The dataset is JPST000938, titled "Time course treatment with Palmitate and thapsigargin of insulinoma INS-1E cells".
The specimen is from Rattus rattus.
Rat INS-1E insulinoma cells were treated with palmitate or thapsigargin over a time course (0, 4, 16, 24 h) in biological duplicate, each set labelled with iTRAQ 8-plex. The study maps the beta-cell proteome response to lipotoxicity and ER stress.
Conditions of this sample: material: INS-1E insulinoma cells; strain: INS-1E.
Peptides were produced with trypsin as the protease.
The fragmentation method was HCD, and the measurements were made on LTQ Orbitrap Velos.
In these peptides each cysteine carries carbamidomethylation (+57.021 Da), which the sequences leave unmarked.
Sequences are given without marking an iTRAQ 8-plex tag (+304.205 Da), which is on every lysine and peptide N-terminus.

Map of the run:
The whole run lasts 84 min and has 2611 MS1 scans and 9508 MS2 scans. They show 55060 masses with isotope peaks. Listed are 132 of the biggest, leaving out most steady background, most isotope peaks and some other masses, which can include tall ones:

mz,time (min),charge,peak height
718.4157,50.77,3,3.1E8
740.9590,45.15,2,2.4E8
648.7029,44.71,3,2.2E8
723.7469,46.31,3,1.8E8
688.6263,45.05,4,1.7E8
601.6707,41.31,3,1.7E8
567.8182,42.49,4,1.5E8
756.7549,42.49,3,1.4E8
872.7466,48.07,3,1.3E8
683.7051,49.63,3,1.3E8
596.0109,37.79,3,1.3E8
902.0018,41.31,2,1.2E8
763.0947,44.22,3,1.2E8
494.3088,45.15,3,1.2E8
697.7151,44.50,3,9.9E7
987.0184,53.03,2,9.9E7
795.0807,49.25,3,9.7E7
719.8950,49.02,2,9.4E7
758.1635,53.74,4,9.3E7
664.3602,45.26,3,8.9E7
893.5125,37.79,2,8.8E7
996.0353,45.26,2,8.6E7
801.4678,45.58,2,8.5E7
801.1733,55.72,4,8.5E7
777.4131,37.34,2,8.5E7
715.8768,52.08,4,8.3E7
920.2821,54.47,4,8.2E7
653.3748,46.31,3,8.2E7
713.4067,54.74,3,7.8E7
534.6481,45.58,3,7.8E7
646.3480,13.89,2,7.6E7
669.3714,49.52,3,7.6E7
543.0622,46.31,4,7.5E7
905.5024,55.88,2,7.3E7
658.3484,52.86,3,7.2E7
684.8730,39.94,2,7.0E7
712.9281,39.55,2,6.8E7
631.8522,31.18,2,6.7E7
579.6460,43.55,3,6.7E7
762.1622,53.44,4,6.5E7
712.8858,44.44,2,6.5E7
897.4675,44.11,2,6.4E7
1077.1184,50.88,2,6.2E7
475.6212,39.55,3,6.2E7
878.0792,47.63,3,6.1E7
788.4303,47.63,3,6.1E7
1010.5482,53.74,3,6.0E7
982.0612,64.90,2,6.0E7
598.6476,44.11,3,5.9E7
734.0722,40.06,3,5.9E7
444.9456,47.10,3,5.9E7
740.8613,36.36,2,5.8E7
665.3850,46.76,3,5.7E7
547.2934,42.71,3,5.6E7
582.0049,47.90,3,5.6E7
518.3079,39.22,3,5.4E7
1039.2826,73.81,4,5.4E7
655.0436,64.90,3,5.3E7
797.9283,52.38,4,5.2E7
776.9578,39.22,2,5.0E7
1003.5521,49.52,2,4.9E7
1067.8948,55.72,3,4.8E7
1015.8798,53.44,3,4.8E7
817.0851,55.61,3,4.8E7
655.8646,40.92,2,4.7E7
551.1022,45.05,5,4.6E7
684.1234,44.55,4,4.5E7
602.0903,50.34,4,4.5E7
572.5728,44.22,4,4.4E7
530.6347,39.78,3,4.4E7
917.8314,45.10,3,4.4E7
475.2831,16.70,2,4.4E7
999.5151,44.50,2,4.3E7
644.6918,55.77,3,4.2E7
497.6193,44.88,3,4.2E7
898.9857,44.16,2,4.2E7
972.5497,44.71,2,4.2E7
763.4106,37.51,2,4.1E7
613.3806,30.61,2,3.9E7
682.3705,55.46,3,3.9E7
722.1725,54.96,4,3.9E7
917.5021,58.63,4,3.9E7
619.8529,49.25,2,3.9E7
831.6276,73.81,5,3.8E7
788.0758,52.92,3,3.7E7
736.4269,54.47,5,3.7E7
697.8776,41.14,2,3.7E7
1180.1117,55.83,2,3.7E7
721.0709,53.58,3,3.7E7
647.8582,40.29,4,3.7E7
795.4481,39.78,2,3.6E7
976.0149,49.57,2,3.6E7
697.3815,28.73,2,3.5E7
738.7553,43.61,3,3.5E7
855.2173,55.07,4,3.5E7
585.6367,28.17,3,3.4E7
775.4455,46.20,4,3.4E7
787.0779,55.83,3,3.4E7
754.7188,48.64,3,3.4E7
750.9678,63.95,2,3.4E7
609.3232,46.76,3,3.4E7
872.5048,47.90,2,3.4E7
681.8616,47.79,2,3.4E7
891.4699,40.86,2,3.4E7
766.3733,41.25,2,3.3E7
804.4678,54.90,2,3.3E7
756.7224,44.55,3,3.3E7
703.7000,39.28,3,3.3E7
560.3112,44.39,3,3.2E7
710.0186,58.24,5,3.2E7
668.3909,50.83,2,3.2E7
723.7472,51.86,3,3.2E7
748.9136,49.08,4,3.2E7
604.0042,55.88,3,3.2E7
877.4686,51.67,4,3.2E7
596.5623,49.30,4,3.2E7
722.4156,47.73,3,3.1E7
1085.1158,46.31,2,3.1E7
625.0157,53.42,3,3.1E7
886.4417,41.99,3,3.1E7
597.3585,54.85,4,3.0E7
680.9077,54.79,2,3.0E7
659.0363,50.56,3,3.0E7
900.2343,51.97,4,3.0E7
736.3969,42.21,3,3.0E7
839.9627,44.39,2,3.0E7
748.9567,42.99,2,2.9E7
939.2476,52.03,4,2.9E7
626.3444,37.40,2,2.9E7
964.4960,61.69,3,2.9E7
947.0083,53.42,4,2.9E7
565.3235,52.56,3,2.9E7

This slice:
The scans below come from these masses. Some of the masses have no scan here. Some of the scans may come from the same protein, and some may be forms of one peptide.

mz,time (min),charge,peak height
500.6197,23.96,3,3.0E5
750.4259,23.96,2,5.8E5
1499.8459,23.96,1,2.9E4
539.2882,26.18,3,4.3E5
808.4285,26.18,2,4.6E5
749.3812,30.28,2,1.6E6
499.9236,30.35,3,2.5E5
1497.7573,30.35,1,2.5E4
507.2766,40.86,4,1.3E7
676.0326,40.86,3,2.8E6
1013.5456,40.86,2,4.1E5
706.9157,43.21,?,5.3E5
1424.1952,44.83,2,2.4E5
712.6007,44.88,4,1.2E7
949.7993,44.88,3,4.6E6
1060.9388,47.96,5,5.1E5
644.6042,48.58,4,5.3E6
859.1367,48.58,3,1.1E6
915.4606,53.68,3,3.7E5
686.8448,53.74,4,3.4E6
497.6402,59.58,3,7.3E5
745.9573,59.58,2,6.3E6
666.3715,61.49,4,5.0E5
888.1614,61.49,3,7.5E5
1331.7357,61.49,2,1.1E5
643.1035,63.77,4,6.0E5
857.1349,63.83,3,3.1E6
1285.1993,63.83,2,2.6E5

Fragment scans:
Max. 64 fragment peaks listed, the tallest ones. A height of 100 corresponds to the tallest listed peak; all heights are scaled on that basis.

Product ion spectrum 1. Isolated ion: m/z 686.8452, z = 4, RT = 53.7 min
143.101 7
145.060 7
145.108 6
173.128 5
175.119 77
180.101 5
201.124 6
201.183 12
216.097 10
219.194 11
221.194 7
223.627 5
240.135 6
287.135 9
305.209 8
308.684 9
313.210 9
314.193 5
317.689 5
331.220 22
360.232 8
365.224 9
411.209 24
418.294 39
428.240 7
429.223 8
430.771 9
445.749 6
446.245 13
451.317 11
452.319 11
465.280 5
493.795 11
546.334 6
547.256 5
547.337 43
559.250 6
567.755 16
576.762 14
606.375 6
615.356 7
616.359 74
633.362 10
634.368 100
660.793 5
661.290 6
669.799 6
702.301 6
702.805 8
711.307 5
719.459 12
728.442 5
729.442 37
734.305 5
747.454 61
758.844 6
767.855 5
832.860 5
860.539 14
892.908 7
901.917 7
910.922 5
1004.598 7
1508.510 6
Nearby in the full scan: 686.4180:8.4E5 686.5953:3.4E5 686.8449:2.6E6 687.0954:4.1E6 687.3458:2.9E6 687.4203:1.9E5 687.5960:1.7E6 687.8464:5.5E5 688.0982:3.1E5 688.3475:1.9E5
Candidate: LESIISGAALM[Oxidation]ADSSCTRDDRR
Posterior probability: 0.99
From: Catenin alpha-1 (Ctnna1, Q5U302, Rattus norvegicus)
Ion assignments: {"175.119": "y1", "331.220": "y2", "446.245": "y3", "223.627": "y3²⁺", "576.762": "y9²⁺", "669.799": "y11²⁺", "418.294": "b1", "547.337": "b2", "634.368": "b3", "747.454": "b4", "860.539": "b5", "1004.598": "b7", "313.210": "y2-H2O", "314.193": "y2-NH3", "428.240": "y3-H2O", "429.223": "y3-NH3", "567.755": "y9-H2O²⁺", "660.793": "y11-H2O²⁺", "661.290": "y11-NH3²⁺", "734.305": "y12-H2O²⁺", "616.359": "b3-H2O", "729.442": "b4-H2O", "606.375": "a3", "719.459": "a4", "145.060": "internal SG", "173.128": "internal SI-CO", "201.124": "internal SI", "216.097": "internal SGA", "287.135": "internal SGAA", "305.209": "intact tag"}

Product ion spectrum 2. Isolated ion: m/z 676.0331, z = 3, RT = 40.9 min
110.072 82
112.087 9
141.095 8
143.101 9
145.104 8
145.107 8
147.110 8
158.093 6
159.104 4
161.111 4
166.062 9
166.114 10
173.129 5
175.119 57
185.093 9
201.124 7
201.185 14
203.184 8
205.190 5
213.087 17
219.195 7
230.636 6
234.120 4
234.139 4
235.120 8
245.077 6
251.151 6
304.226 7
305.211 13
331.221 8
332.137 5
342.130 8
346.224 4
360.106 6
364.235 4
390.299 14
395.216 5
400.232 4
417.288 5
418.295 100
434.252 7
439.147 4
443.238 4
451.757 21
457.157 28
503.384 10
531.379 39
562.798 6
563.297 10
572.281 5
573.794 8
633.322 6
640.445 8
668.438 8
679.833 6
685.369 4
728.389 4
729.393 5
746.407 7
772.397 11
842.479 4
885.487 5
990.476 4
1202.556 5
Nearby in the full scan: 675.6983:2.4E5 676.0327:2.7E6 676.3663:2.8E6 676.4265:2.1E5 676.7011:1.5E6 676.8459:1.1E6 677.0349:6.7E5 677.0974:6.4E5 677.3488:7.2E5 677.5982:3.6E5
Candidate: LIHPDEDISLEERR
Posterior probability: 0.99
From: RCG33491, isoform CRA_a (Zfp207, A6HHB3, Rattus norvegicus)
Ion assignments: {"175.119": "y1", "331.221": "y2", "166.114": "y2²⁺", "230.636": "y3²⁺", "395.216": "y6²⁺", "451.757": "y7²⁺", "573.794": "y9²⁺", "679.833": "y11²⁺", "418.295": "b1", "531.379": "b2", "668.438": "b3", "562.798": "b7²⁺", "158.093": "y1-NH3", "443.238": "y3-NH3", "572.281": "y4-NH3", "685.369": "y5-NH3", "772.397": "y6-NH3", "885.487": "y7-NH3", "390.299": "a1", "503.384": "a2", "640.445": "a3", "173.129": "internal IS-CO", "185.093": "internal PD-CO", "201.124": "internal IS", "213.087": "internal PD", "235.120": "internal HP", "245.077": "internal DE", "251.151": "internal IH", "342.130": "internal PDE", "360.106": "internal DED", "457.157": "internal PDED", "110.072": "Imm-H", "112.087": "Imm-R-NH3", "305.211": "intact tag"}

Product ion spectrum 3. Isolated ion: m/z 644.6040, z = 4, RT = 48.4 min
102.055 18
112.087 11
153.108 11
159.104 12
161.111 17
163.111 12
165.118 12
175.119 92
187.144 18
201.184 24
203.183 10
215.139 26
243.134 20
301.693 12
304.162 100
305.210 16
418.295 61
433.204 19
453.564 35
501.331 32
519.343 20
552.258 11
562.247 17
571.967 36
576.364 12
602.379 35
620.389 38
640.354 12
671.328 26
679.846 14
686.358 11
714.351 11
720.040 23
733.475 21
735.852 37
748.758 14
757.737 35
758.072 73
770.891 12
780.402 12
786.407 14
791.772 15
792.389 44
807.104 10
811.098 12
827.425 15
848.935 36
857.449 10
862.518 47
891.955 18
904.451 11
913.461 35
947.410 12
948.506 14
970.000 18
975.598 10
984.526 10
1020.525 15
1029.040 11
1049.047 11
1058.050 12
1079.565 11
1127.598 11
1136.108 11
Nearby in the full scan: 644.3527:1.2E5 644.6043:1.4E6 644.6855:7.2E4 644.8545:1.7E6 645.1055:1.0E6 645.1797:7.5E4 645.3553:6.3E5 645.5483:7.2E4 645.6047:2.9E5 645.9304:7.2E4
Candidate: LTTLELLEVRRQQEEEER
Posterior probability: 0.99
From: Spectrin beta chain (Sptbn1, A6JQC5, Rattus norvegicus)
Ion assignments: {"175.119": "y1", "304.162": "y2", "433.204": "y3", "562.247": "y4", "947.410": "y7", "552.258": "y8²⁺", "679.846": "y10²⁺", "453.564": "y10³⁺", "857.449": "y13²⁺", "571.967": "y13³⁺", "1029.040": "y16²⁺", "686.358": "y16³⁺", "1079.565": "y17²⁺", "720.040": "y17³⁺", "418.295": "b1", "519.343": "b2", "620.389": "b3", "733.475": "b4", "862.518": "b5", "975.598": "b6", "671.328": "y10-NH3²⁺", "735.852": "y11-NH3²⁺", "792.389": "y12-NH3²⁺", "848.935": "y13-NH3²⁺", "913.461": "y14-NH3²⁺", "970.000": "y15-NH3²⁺", "1020.525": "y16-NH3²⁺", "501.331": "b2-H2O", "602.379": "b3-H2O", "640.354": "p-NH3⁴⁺", "187.144": "internal TL-CO", "215.139": "internal TL", "243.134": "internal LE", "102.055": "Imm-E", "112.087": "Imm-R-NH3", "305.210": "intact tag"}

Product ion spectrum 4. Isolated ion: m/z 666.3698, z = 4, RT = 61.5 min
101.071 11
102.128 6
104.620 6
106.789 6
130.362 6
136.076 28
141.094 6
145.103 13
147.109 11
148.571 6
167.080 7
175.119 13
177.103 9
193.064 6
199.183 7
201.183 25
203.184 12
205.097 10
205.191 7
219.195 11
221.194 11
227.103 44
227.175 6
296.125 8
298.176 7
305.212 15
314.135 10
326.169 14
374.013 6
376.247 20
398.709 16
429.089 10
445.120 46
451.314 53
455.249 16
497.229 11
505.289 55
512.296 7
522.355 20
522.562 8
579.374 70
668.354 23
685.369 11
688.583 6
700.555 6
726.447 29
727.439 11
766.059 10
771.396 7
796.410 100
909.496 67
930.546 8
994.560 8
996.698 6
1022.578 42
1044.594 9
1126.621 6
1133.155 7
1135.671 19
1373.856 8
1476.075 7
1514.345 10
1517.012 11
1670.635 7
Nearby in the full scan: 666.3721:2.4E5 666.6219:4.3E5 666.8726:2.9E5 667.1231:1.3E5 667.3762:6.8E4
Candidate: AEYQILLASPEVNGFFGAK
Posterior probability: 0.99
From: CDP-diacylglycerol--glycerol-3-phosphate 3-phosphatidyltransferase (Pgs1, A6HL41, Rattus norvegicus)
Ion assignments: {"451.314": "y1", "522.355": "y2", "579.374": "y3", "726.447": "y4", "930.546": "y6", "1044.594": "y7", "685.369": "y10²⁺", "376.247": "b1", "505.289": "b2", "668.354": "b3", "796.410": "b4", "909.496": "b5", "1022.578": "b6", "1135.671": "b7", "1126.621": "y8-NH3", "177.103": "internal GF-CO", "199.183": "internal IL-CO", "205.097": "internal GF", "227.103": "internal PE", "227.175": "internal IL", "296.125": "internal SPE-H2O", "314.135": "internal SPE", "326.169": "internal PEV", "497.229": "internal PEVNG", "101.071": "Imm-Q", "136.076": "Imm-Y", "305.212": "intact tag", "727.439": "y4 13C"}

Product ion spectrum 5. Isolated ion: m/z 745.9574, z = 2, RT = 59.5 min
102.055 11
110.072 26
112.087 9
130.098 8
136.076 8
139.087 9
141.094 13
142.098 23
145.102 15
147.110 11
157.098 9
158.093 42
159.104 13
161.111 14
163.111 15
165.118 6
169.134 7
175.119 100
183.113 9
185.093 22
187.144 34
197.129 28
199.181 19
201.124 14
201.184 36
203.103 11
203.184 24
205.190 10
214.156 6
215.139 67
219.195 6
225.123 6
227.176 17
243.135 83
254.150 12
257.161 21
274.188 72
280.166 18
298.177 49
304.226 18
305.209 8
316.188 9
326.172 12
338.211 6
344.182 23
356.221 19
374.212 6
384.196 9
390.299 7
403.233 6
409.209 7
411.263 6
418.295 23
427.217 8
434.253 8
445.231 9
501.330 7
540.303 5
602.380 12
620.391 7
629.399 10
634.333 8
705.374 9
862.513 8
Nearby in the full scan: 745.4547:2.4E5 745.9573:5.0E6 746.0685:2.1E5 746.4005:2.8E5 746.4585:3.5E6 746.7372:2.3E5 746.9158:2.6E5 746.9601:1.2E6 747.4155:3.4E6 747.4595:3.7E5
Relative to scan 3, the neutral mass is about 1084.49 Da lighter. Shared peaks include scan 3's b1, b3, b5 and y1.
Candidate: LTTLELLEVR
Posterior probability: 0.99
From: Spectrin beta chain (Sptbn1, A6JQC5, Rattus norvegicus)
Ion assignments: {"175.119": "y1", "274.188": "y2", "403.233": "y3", "629.399": "y5", "418.295": "b1", "620.391": "b3", "862.513": "b5", "158.093": "y1-NH3", "257.161": "y2-NH3", "501.330": "b2-H2O", "602.380": "b3-H2O", "390.299": "a1", "298.177": "internal TTL-H2O", "316.188": "internal TTL", "326.172": "internal TLE-H2O", "338.211": "internal LEL-H2O", "344.182": "internal TLE", "356.221": "internal LEL", "445.231": "internal TTLE", "102.055": "Imm-E", "112.087": "Imm-R-NH3", "305.209": "intact tag"}

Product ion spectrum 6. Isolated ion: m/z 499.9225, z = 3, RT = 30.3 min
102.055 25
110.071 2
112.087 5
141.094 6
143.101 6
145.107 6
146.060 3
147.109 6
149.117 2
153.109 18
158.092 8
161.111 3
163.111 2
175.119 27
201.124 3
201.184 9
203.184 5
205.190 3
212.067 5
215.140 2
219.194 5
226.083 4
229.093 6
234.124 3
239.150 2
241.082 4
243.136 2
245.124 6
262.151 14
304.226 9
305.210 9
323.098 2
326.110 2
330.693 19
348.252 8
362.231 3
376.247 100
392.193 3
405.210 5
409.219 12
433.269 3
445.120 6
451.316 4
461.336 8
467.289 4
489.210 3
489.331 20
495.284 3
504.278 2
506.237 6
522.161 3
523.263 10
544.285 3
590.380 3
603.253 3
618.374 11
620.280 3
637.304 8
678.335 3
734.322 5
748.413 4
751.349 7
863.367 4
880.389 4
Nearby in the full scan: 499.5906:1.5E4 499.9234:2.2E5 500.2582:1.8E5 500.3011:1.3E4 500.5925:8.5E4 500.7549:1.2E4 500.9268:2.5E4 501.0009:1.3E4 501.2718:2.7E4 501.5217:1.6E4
Candidate: ALEENNNFSR
Posterior probability: 0.99
From: Stathmin (Stmn3, D3ZI49, Rattus norvegicus)
Ion assignments: {"175.119": "y1", "262.151": "y2", "409.219": "y3", "523.263": "y4", "637.304": "y5", "751.349": "y6", "880.389": "y7", "376.247": "b1", "489.331": "b2", "618.374": "b3", "158.092": "y1-NH3", "245.124": "y2-NH3", "392.193": "y3-NH3", "506.237": "y4-NH3", "620.280": "y5-NH3", "734.322": "y6-NH3", "863.367": "y7-NH3", "348.252": "a1", "461.336": "a2", "590.380": "a3", "215.140": "internal LE-CO", "229.093": "internal NN", "243.136": "internal LE", "102.055": "Imm-E", "112.087": "Imm-R-NH3", "305.210": "intact tag"}

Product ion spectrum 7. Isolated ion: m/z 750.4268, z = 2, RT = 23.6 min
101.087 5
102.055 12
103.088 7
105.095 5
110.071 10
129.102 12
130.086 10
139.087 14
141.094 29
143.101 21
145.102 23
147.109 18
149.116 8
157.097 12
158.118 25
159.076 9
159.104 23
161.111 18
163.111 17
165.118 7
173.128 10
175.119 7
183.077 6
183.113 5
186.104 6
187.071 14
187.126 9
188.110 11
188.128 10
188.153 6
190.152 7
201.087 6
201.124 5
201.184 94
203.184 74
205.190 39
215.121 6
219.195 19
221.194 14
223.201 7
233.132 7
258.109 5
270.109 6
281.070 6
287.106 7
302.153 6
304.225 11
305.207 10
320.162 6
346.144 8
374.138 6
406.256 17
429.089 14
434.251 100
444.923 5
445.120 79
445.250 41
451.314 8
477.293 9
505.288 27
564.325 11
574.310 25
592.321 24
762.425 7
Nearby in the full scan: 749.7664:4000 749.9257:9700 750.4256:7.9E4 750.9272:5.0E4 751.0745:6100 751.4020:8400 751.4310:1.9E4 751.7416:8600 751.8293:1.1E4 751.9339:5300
Candidate: EASLGEASK
Posterior probability: 0.99
From: Spectrin beta chain (Sptbn1, A6JQC5, Rattus norvegicus)
Ion assignments: {"451.314": "y1", "434.251": "b1", "505.288": "b2", "592.321": "b3", "762.425": "b5", "574.310": "b3-H2O", "406.256": "a1", "477.293": "a2", "564.325": "a3", "258.109": "internal GEA", "102.055": "Imm-E", "305.207": "intact tag"}

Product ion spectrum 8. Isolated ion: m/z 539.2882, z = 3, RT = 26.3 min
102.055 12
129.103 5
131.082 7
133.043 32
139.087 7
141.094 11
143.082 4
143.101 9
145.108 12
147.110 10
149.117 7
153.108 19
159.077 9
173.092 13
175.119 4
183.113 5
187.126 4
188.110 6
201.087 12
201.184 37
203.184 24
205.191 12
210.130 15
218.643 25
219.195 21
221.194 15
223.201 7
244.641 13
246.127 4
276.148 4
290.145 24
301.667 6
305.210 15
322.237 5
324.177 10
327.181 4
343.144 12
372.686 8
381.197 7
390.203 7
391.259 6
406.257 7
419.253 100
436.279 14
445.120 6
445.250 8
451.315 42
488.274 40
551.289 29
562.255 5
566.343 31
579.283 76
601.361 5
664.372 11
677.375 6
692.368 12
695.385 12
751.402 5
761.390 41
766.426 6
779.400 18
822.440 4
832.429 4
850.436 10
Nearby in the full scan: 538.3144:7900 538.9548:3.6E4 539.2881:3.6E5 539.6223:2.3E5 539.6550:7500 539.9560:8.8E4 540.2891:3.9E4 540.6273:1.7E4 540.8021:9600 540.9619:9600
Candidate: NCLSAAEDK
Posterior probability: 0.99
From: Core histone macro-H2A (Macroh2a2, B1WC28, Rattus norvegicus)
Ion assignments: {"451.315": "y1", "566.343": "y2", "695.385": "y3", "766.426": "y4", "419.253": "b1", "579.283": "b2", "692.368": "b3", "779.400": "b4", "850.436": "b5", "677.375": "y3-H2O", "562.255": "b2-NH3", "761.390": "b4-H2O", "832.429": "b5-H2O", "391.259": "a1", "551.289": "a2", "664.372": "a3", "751.402": "a4", "822.440": "a5", "131.082": "internal SA-CO", "143.082": "internal AA", "159.077": "internal SA", "173.092": "internal AE-CO", "201.087": "internal AE", "102.055": "Imm-E", "133.043": "Imm-C(cam)", "305.210": "intact tag"}

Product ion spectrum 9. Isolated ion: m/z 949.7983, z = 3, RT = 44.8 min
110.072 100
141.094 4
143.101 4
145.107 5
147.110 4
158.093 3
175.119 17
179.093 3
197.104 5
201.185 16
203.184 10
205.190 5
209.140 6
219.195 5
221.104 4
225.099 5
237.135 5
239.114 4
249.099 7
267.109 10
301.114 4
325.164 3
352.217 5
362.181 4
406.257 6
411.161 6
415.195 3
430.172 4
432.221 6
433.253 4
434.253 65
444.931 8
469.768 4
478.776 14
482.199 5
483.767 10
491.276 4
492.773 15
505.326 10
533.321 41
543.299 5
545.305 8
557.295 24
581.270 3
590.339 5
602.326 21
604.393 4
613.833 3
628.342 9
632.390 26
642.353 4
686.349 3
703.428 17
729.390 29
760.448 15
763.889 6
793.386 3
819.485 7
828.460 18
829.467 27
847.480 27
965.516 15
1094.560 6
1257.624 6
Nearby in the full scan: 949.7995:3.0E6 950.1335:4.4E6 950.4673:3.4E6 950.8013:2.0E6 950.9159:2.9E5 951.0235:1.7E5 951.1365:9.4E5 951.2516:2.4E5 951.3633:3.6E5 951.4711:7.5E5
Candidate: EVVAGSHELGQDYEHVTM[Oxidation]LQER
Posterior probability: 0.99
From: Spectrin beta chain (Sptbn1, A6JQC5, Rattus norvegicus)
Ion assignments: {"175.119": "y1", "432.221": "y3", "545.305": "y4", "793.386": "y6", "434.253": "b1", "533.321": "b2", "632.390": "b3", "703.428": "b4", "760.448": "b5", "847.480": "b6", "492.773": "b7²⁺", "557.295": "b8²⁺", "613.833": "b9²⁺", "642.353": "b10²⁺", "763.889": "b12²⁺", "158.093": "y1-NH3", "415.195": "y3-NH3", "628.342": "y5-CH4SO", "729.390": "y6-CH4SO", "828.460": "y7-CH4SO", "965.516": "y8-CH4SO", "1094.560": "y9-CH4SO", "1257.624": "y10-CH4SO", "829.467": "b6-H2O", "483.767": "b7-H2O²⁺", "406.257": "a1", "505.326": "a2", "604.393": "a3", "819.485": "a6", "197.104": "internal SH-CO", "209.140": "internal HV-CO", "225.099": "internal SH", "237.135": "internal HV", "239.114": "internal HE-CO", "249.099": "internal HE-H2O", "267.109": "internal HE", "301.114": "internal GQD", "411.161": "internal GSHE", "430.172": "internal YEH", "110.072": "Imm-H"}

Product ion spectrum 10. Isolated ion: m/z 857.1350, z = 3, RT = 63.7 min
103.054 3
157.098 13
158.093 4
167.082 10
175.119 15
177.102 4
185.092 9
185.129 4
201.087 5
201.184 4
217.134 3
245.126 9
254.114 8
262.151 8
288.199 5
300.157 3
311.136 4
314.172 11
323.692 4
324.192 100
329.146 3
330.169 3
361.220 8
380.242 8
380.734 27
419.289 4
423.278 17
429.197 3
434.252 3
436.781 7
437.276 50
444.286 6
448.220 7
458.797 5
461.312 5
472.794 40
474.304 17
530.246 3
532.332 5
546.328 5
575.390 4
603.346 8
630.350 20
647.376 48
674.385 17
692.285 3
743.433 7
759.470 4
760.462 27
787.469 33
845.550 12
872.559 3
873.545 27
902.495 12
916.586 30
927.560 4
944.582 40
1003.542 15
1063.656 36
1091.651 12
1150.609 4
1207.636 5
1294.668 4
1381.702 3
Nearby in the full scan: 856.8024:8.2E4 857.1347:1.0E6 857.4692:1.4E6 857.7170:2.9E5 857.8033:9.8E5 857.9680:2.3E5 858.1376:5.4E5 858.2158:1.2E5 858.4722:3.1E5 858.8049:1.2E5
Candidate: RADILAFPSSGFTDLAEIVSR
Posterior probability: 0.99
From: Patatin-like phospholipase domain containing 6 (Pnpla6, M0R715, Rattus norvegicus)
Ion assignments: {"175.119": "y1", "262.151": "y2", "361.220": "y3", "474.304": "y4", "603.346": "y5", "674.385": "y6", "787.469": "y7", "902.495": "y8", "1003.542": "y9", "1150.609": "y10", "1207.636": "y11", "1294.668": "y12", "1381.702": "y13", "461.312": "b1", "647.376": "b3", "324.192": "b3²⁺", "760.462": "b4", "380.734": "b4²⁺", "873.545": "b5", "437.276": "b5²⁺", "944.582": "b6", "472.794": "b6²⁺", "1091.651": "b7", "546.328": "b7²⁺", "158.093": "y1-NH3", "245.126": "y2-NH3", "630.350": "b3-NH3", "743.433": "b4-NH3", "927.560": "b6-NH3", "845.550": "a5", "916.586": "a6", "1063.656": "a7", "157.098": "internal PS-CO", "167.082": "internal PS-H2O", "185.092": "internal PS", "185.129": "internal LA", "201.087": "internal AE", "300.157": "internal ADI", "314.172": "internal LAE", "329.146": "internal PSSG", "330.169": "internal TDL", "429.197": "internal DLAE"}

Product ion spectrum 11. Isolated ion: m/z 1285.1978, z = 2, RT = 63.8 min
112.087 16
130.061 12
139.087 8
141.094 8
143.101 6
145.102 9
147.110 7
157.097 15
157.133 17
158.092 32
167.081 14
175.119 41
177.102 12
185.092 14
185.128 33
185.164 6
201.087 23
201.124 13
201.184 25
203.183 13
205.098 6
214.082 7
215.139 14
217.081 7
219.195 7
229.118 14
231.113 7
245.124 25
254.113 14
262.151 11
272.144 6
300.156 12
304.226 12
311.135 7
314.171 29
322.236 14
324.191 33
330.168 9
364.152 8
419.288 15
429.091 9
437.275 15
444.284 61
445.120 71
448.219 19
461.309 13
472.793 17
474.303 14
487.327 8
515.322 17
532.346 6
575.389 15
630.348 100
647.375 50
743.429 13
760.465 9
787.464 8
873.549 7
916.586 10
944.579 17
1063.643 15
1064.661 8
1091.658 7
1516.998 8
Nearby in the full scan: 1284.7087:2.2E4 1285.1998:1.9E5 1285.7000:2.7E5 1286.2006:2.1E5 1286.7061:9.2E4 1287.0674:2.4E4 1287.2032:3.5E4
Same neutral mass as scan 10, at another charge and at about the same time. Shared peaks include scan 10's b4, b5, b6, b7, y1, y2, y4 and y7.
Candidate: RADILAFPSSGFTDLAEIVSR
Posterior probability: 0.99
From: Patatin-like phospholipase domain containing 6 (Pnpla6, M0R715, Rattus norvegicus)
Ion assignments: {"175.119": "y1", "262.151": "y2", "474.303": "y4", "787.464": "y7", "461.309": "b1", "532.346": "b2", "647.375": "b3", "760.465": "b4", "873.549": "b5", "944.579": "b6", "1091.658": "b7", "158.092": "y1-NH3", "245.124": "y2-NH3", "515.322": "b2-NH3", "630.348": "b3-NH3", "743.429": "b4-NH3", "916.586": "a6", "1063.643": "a7", "300.156": "internal ADI", "314.171": "internal LAE", "330.168": "internal TDL", "364.152": "internal FTD", "112.087": "Imm-R-NH3", "1064.661": "a7 13C"}

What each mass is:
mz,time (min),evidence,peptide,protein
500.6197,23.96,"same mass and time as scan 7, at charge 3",EASLGEASK,Sptbn1
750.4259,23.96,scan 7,EASLGEASK,Sptbn1
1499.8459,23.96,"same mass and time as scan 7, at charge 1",EASLGEASK,Sptbn1
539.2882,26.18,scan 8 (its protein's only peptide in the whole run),NCLSAAEDK,Macroh2a2 (rests on one peptide)
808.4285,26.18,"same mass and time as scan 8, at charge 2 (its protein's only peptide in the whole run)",NCLSAAEDK,Macroh2a2 (rests on one peptide)
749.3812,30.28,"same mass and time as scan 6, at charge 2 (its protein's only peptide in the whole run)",ALEENNNFSR,Stmn3 (rests on one peptide)
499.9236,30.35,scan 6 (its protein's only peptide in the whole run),ALEENNNFSR,Stmn3 (rests on one peptide)
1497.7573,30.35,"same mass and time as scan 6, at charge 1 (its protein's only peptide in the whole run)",ALEENNNFSR,Stmn3 (rests on one peptide)
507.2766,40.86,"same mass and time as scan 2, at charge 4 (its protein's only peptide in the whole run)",LIHPDEDISLEERR,Zfp207 (rests on one peptide)
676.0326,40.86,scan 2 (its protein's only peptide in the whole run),LIHPDEDISLEERR,Zfp207 (rests on one peptide)
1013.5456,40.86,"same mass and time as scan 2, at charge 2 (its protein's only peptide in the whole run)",LIHPDEDISLEERR,Zfp207 (rests on one peptide)
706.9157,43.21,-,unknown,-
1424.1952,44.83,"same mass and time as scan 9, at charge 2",EVVAGSHELGQDYEHVTM[Oxidation]LQER,Sptbn1
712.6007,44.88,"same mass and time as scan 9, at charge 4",EVVAGSHELGQDYEHVTM[Oxidation]LQER,Sptbn1
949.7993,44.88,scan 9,EVVAGSHELGQDYEHVTM[Oxidation]LQER,Sptbn1
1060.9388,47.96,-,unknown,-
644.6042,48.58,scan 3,LTTLELLEVRRQQEEEER,Sptbn1
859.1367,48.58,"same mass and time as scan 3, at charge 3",LTTLELLEVRRQQEEEER,Sptbn1
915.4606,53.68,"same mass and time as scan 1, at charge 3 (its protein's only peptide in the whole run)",LESIISGAALM[Oxidation]ADSSCTRDDRR,Ctnna1 (rests on one peptide)
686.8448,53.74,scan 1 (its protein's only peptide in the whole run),LESIISGAALM[Oxidation]ADSSCTRDDRR,Ctnna1 (rests on one peptide)
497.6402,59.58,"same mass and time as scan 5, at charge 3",LTTLELLEVR,Sptbn1
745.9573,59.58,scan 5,LTTLELLEVR,Sptbn1
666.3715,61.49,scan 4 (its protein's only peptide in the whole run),AEYQILLASPEVNGFFGAK,Pgs1 (rests on one peptide)
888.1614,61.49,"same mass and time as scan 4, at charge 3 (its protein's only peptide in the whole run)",AEYQILLASPEVNGFFGAK,Pgs1 (rests on one peptide)
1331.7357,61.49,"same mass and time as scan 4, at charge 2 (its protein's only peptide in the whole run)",AEYQILLASPEVNGFFGAK,Pgs1 (rests on one peptide)
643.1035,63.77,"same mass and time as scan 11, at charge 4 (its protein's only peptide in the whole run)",RADILAFPSSGFTDLAEIVSR,Pnpla6 (rests on one peptide)
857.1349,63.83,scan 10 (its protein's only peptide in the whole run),RADILAFPSSGFTDLAEIVSR,Pnpla6 (rests on one peptide)
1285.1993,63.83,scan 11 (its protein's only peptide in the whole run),RADILAFPSSGFTDLAEIVSR,Pnpla6 (rests on one peptide)

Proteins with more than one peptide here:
- Scans 3, 5, 7 and 9: 4 peptides of Spectrin beta chain (Sptbn1, A6JQC5, Rattus norvegicus). These scans cover residues 1055-1063, 1718-1739 and 2079-2096 of its 2363 residues.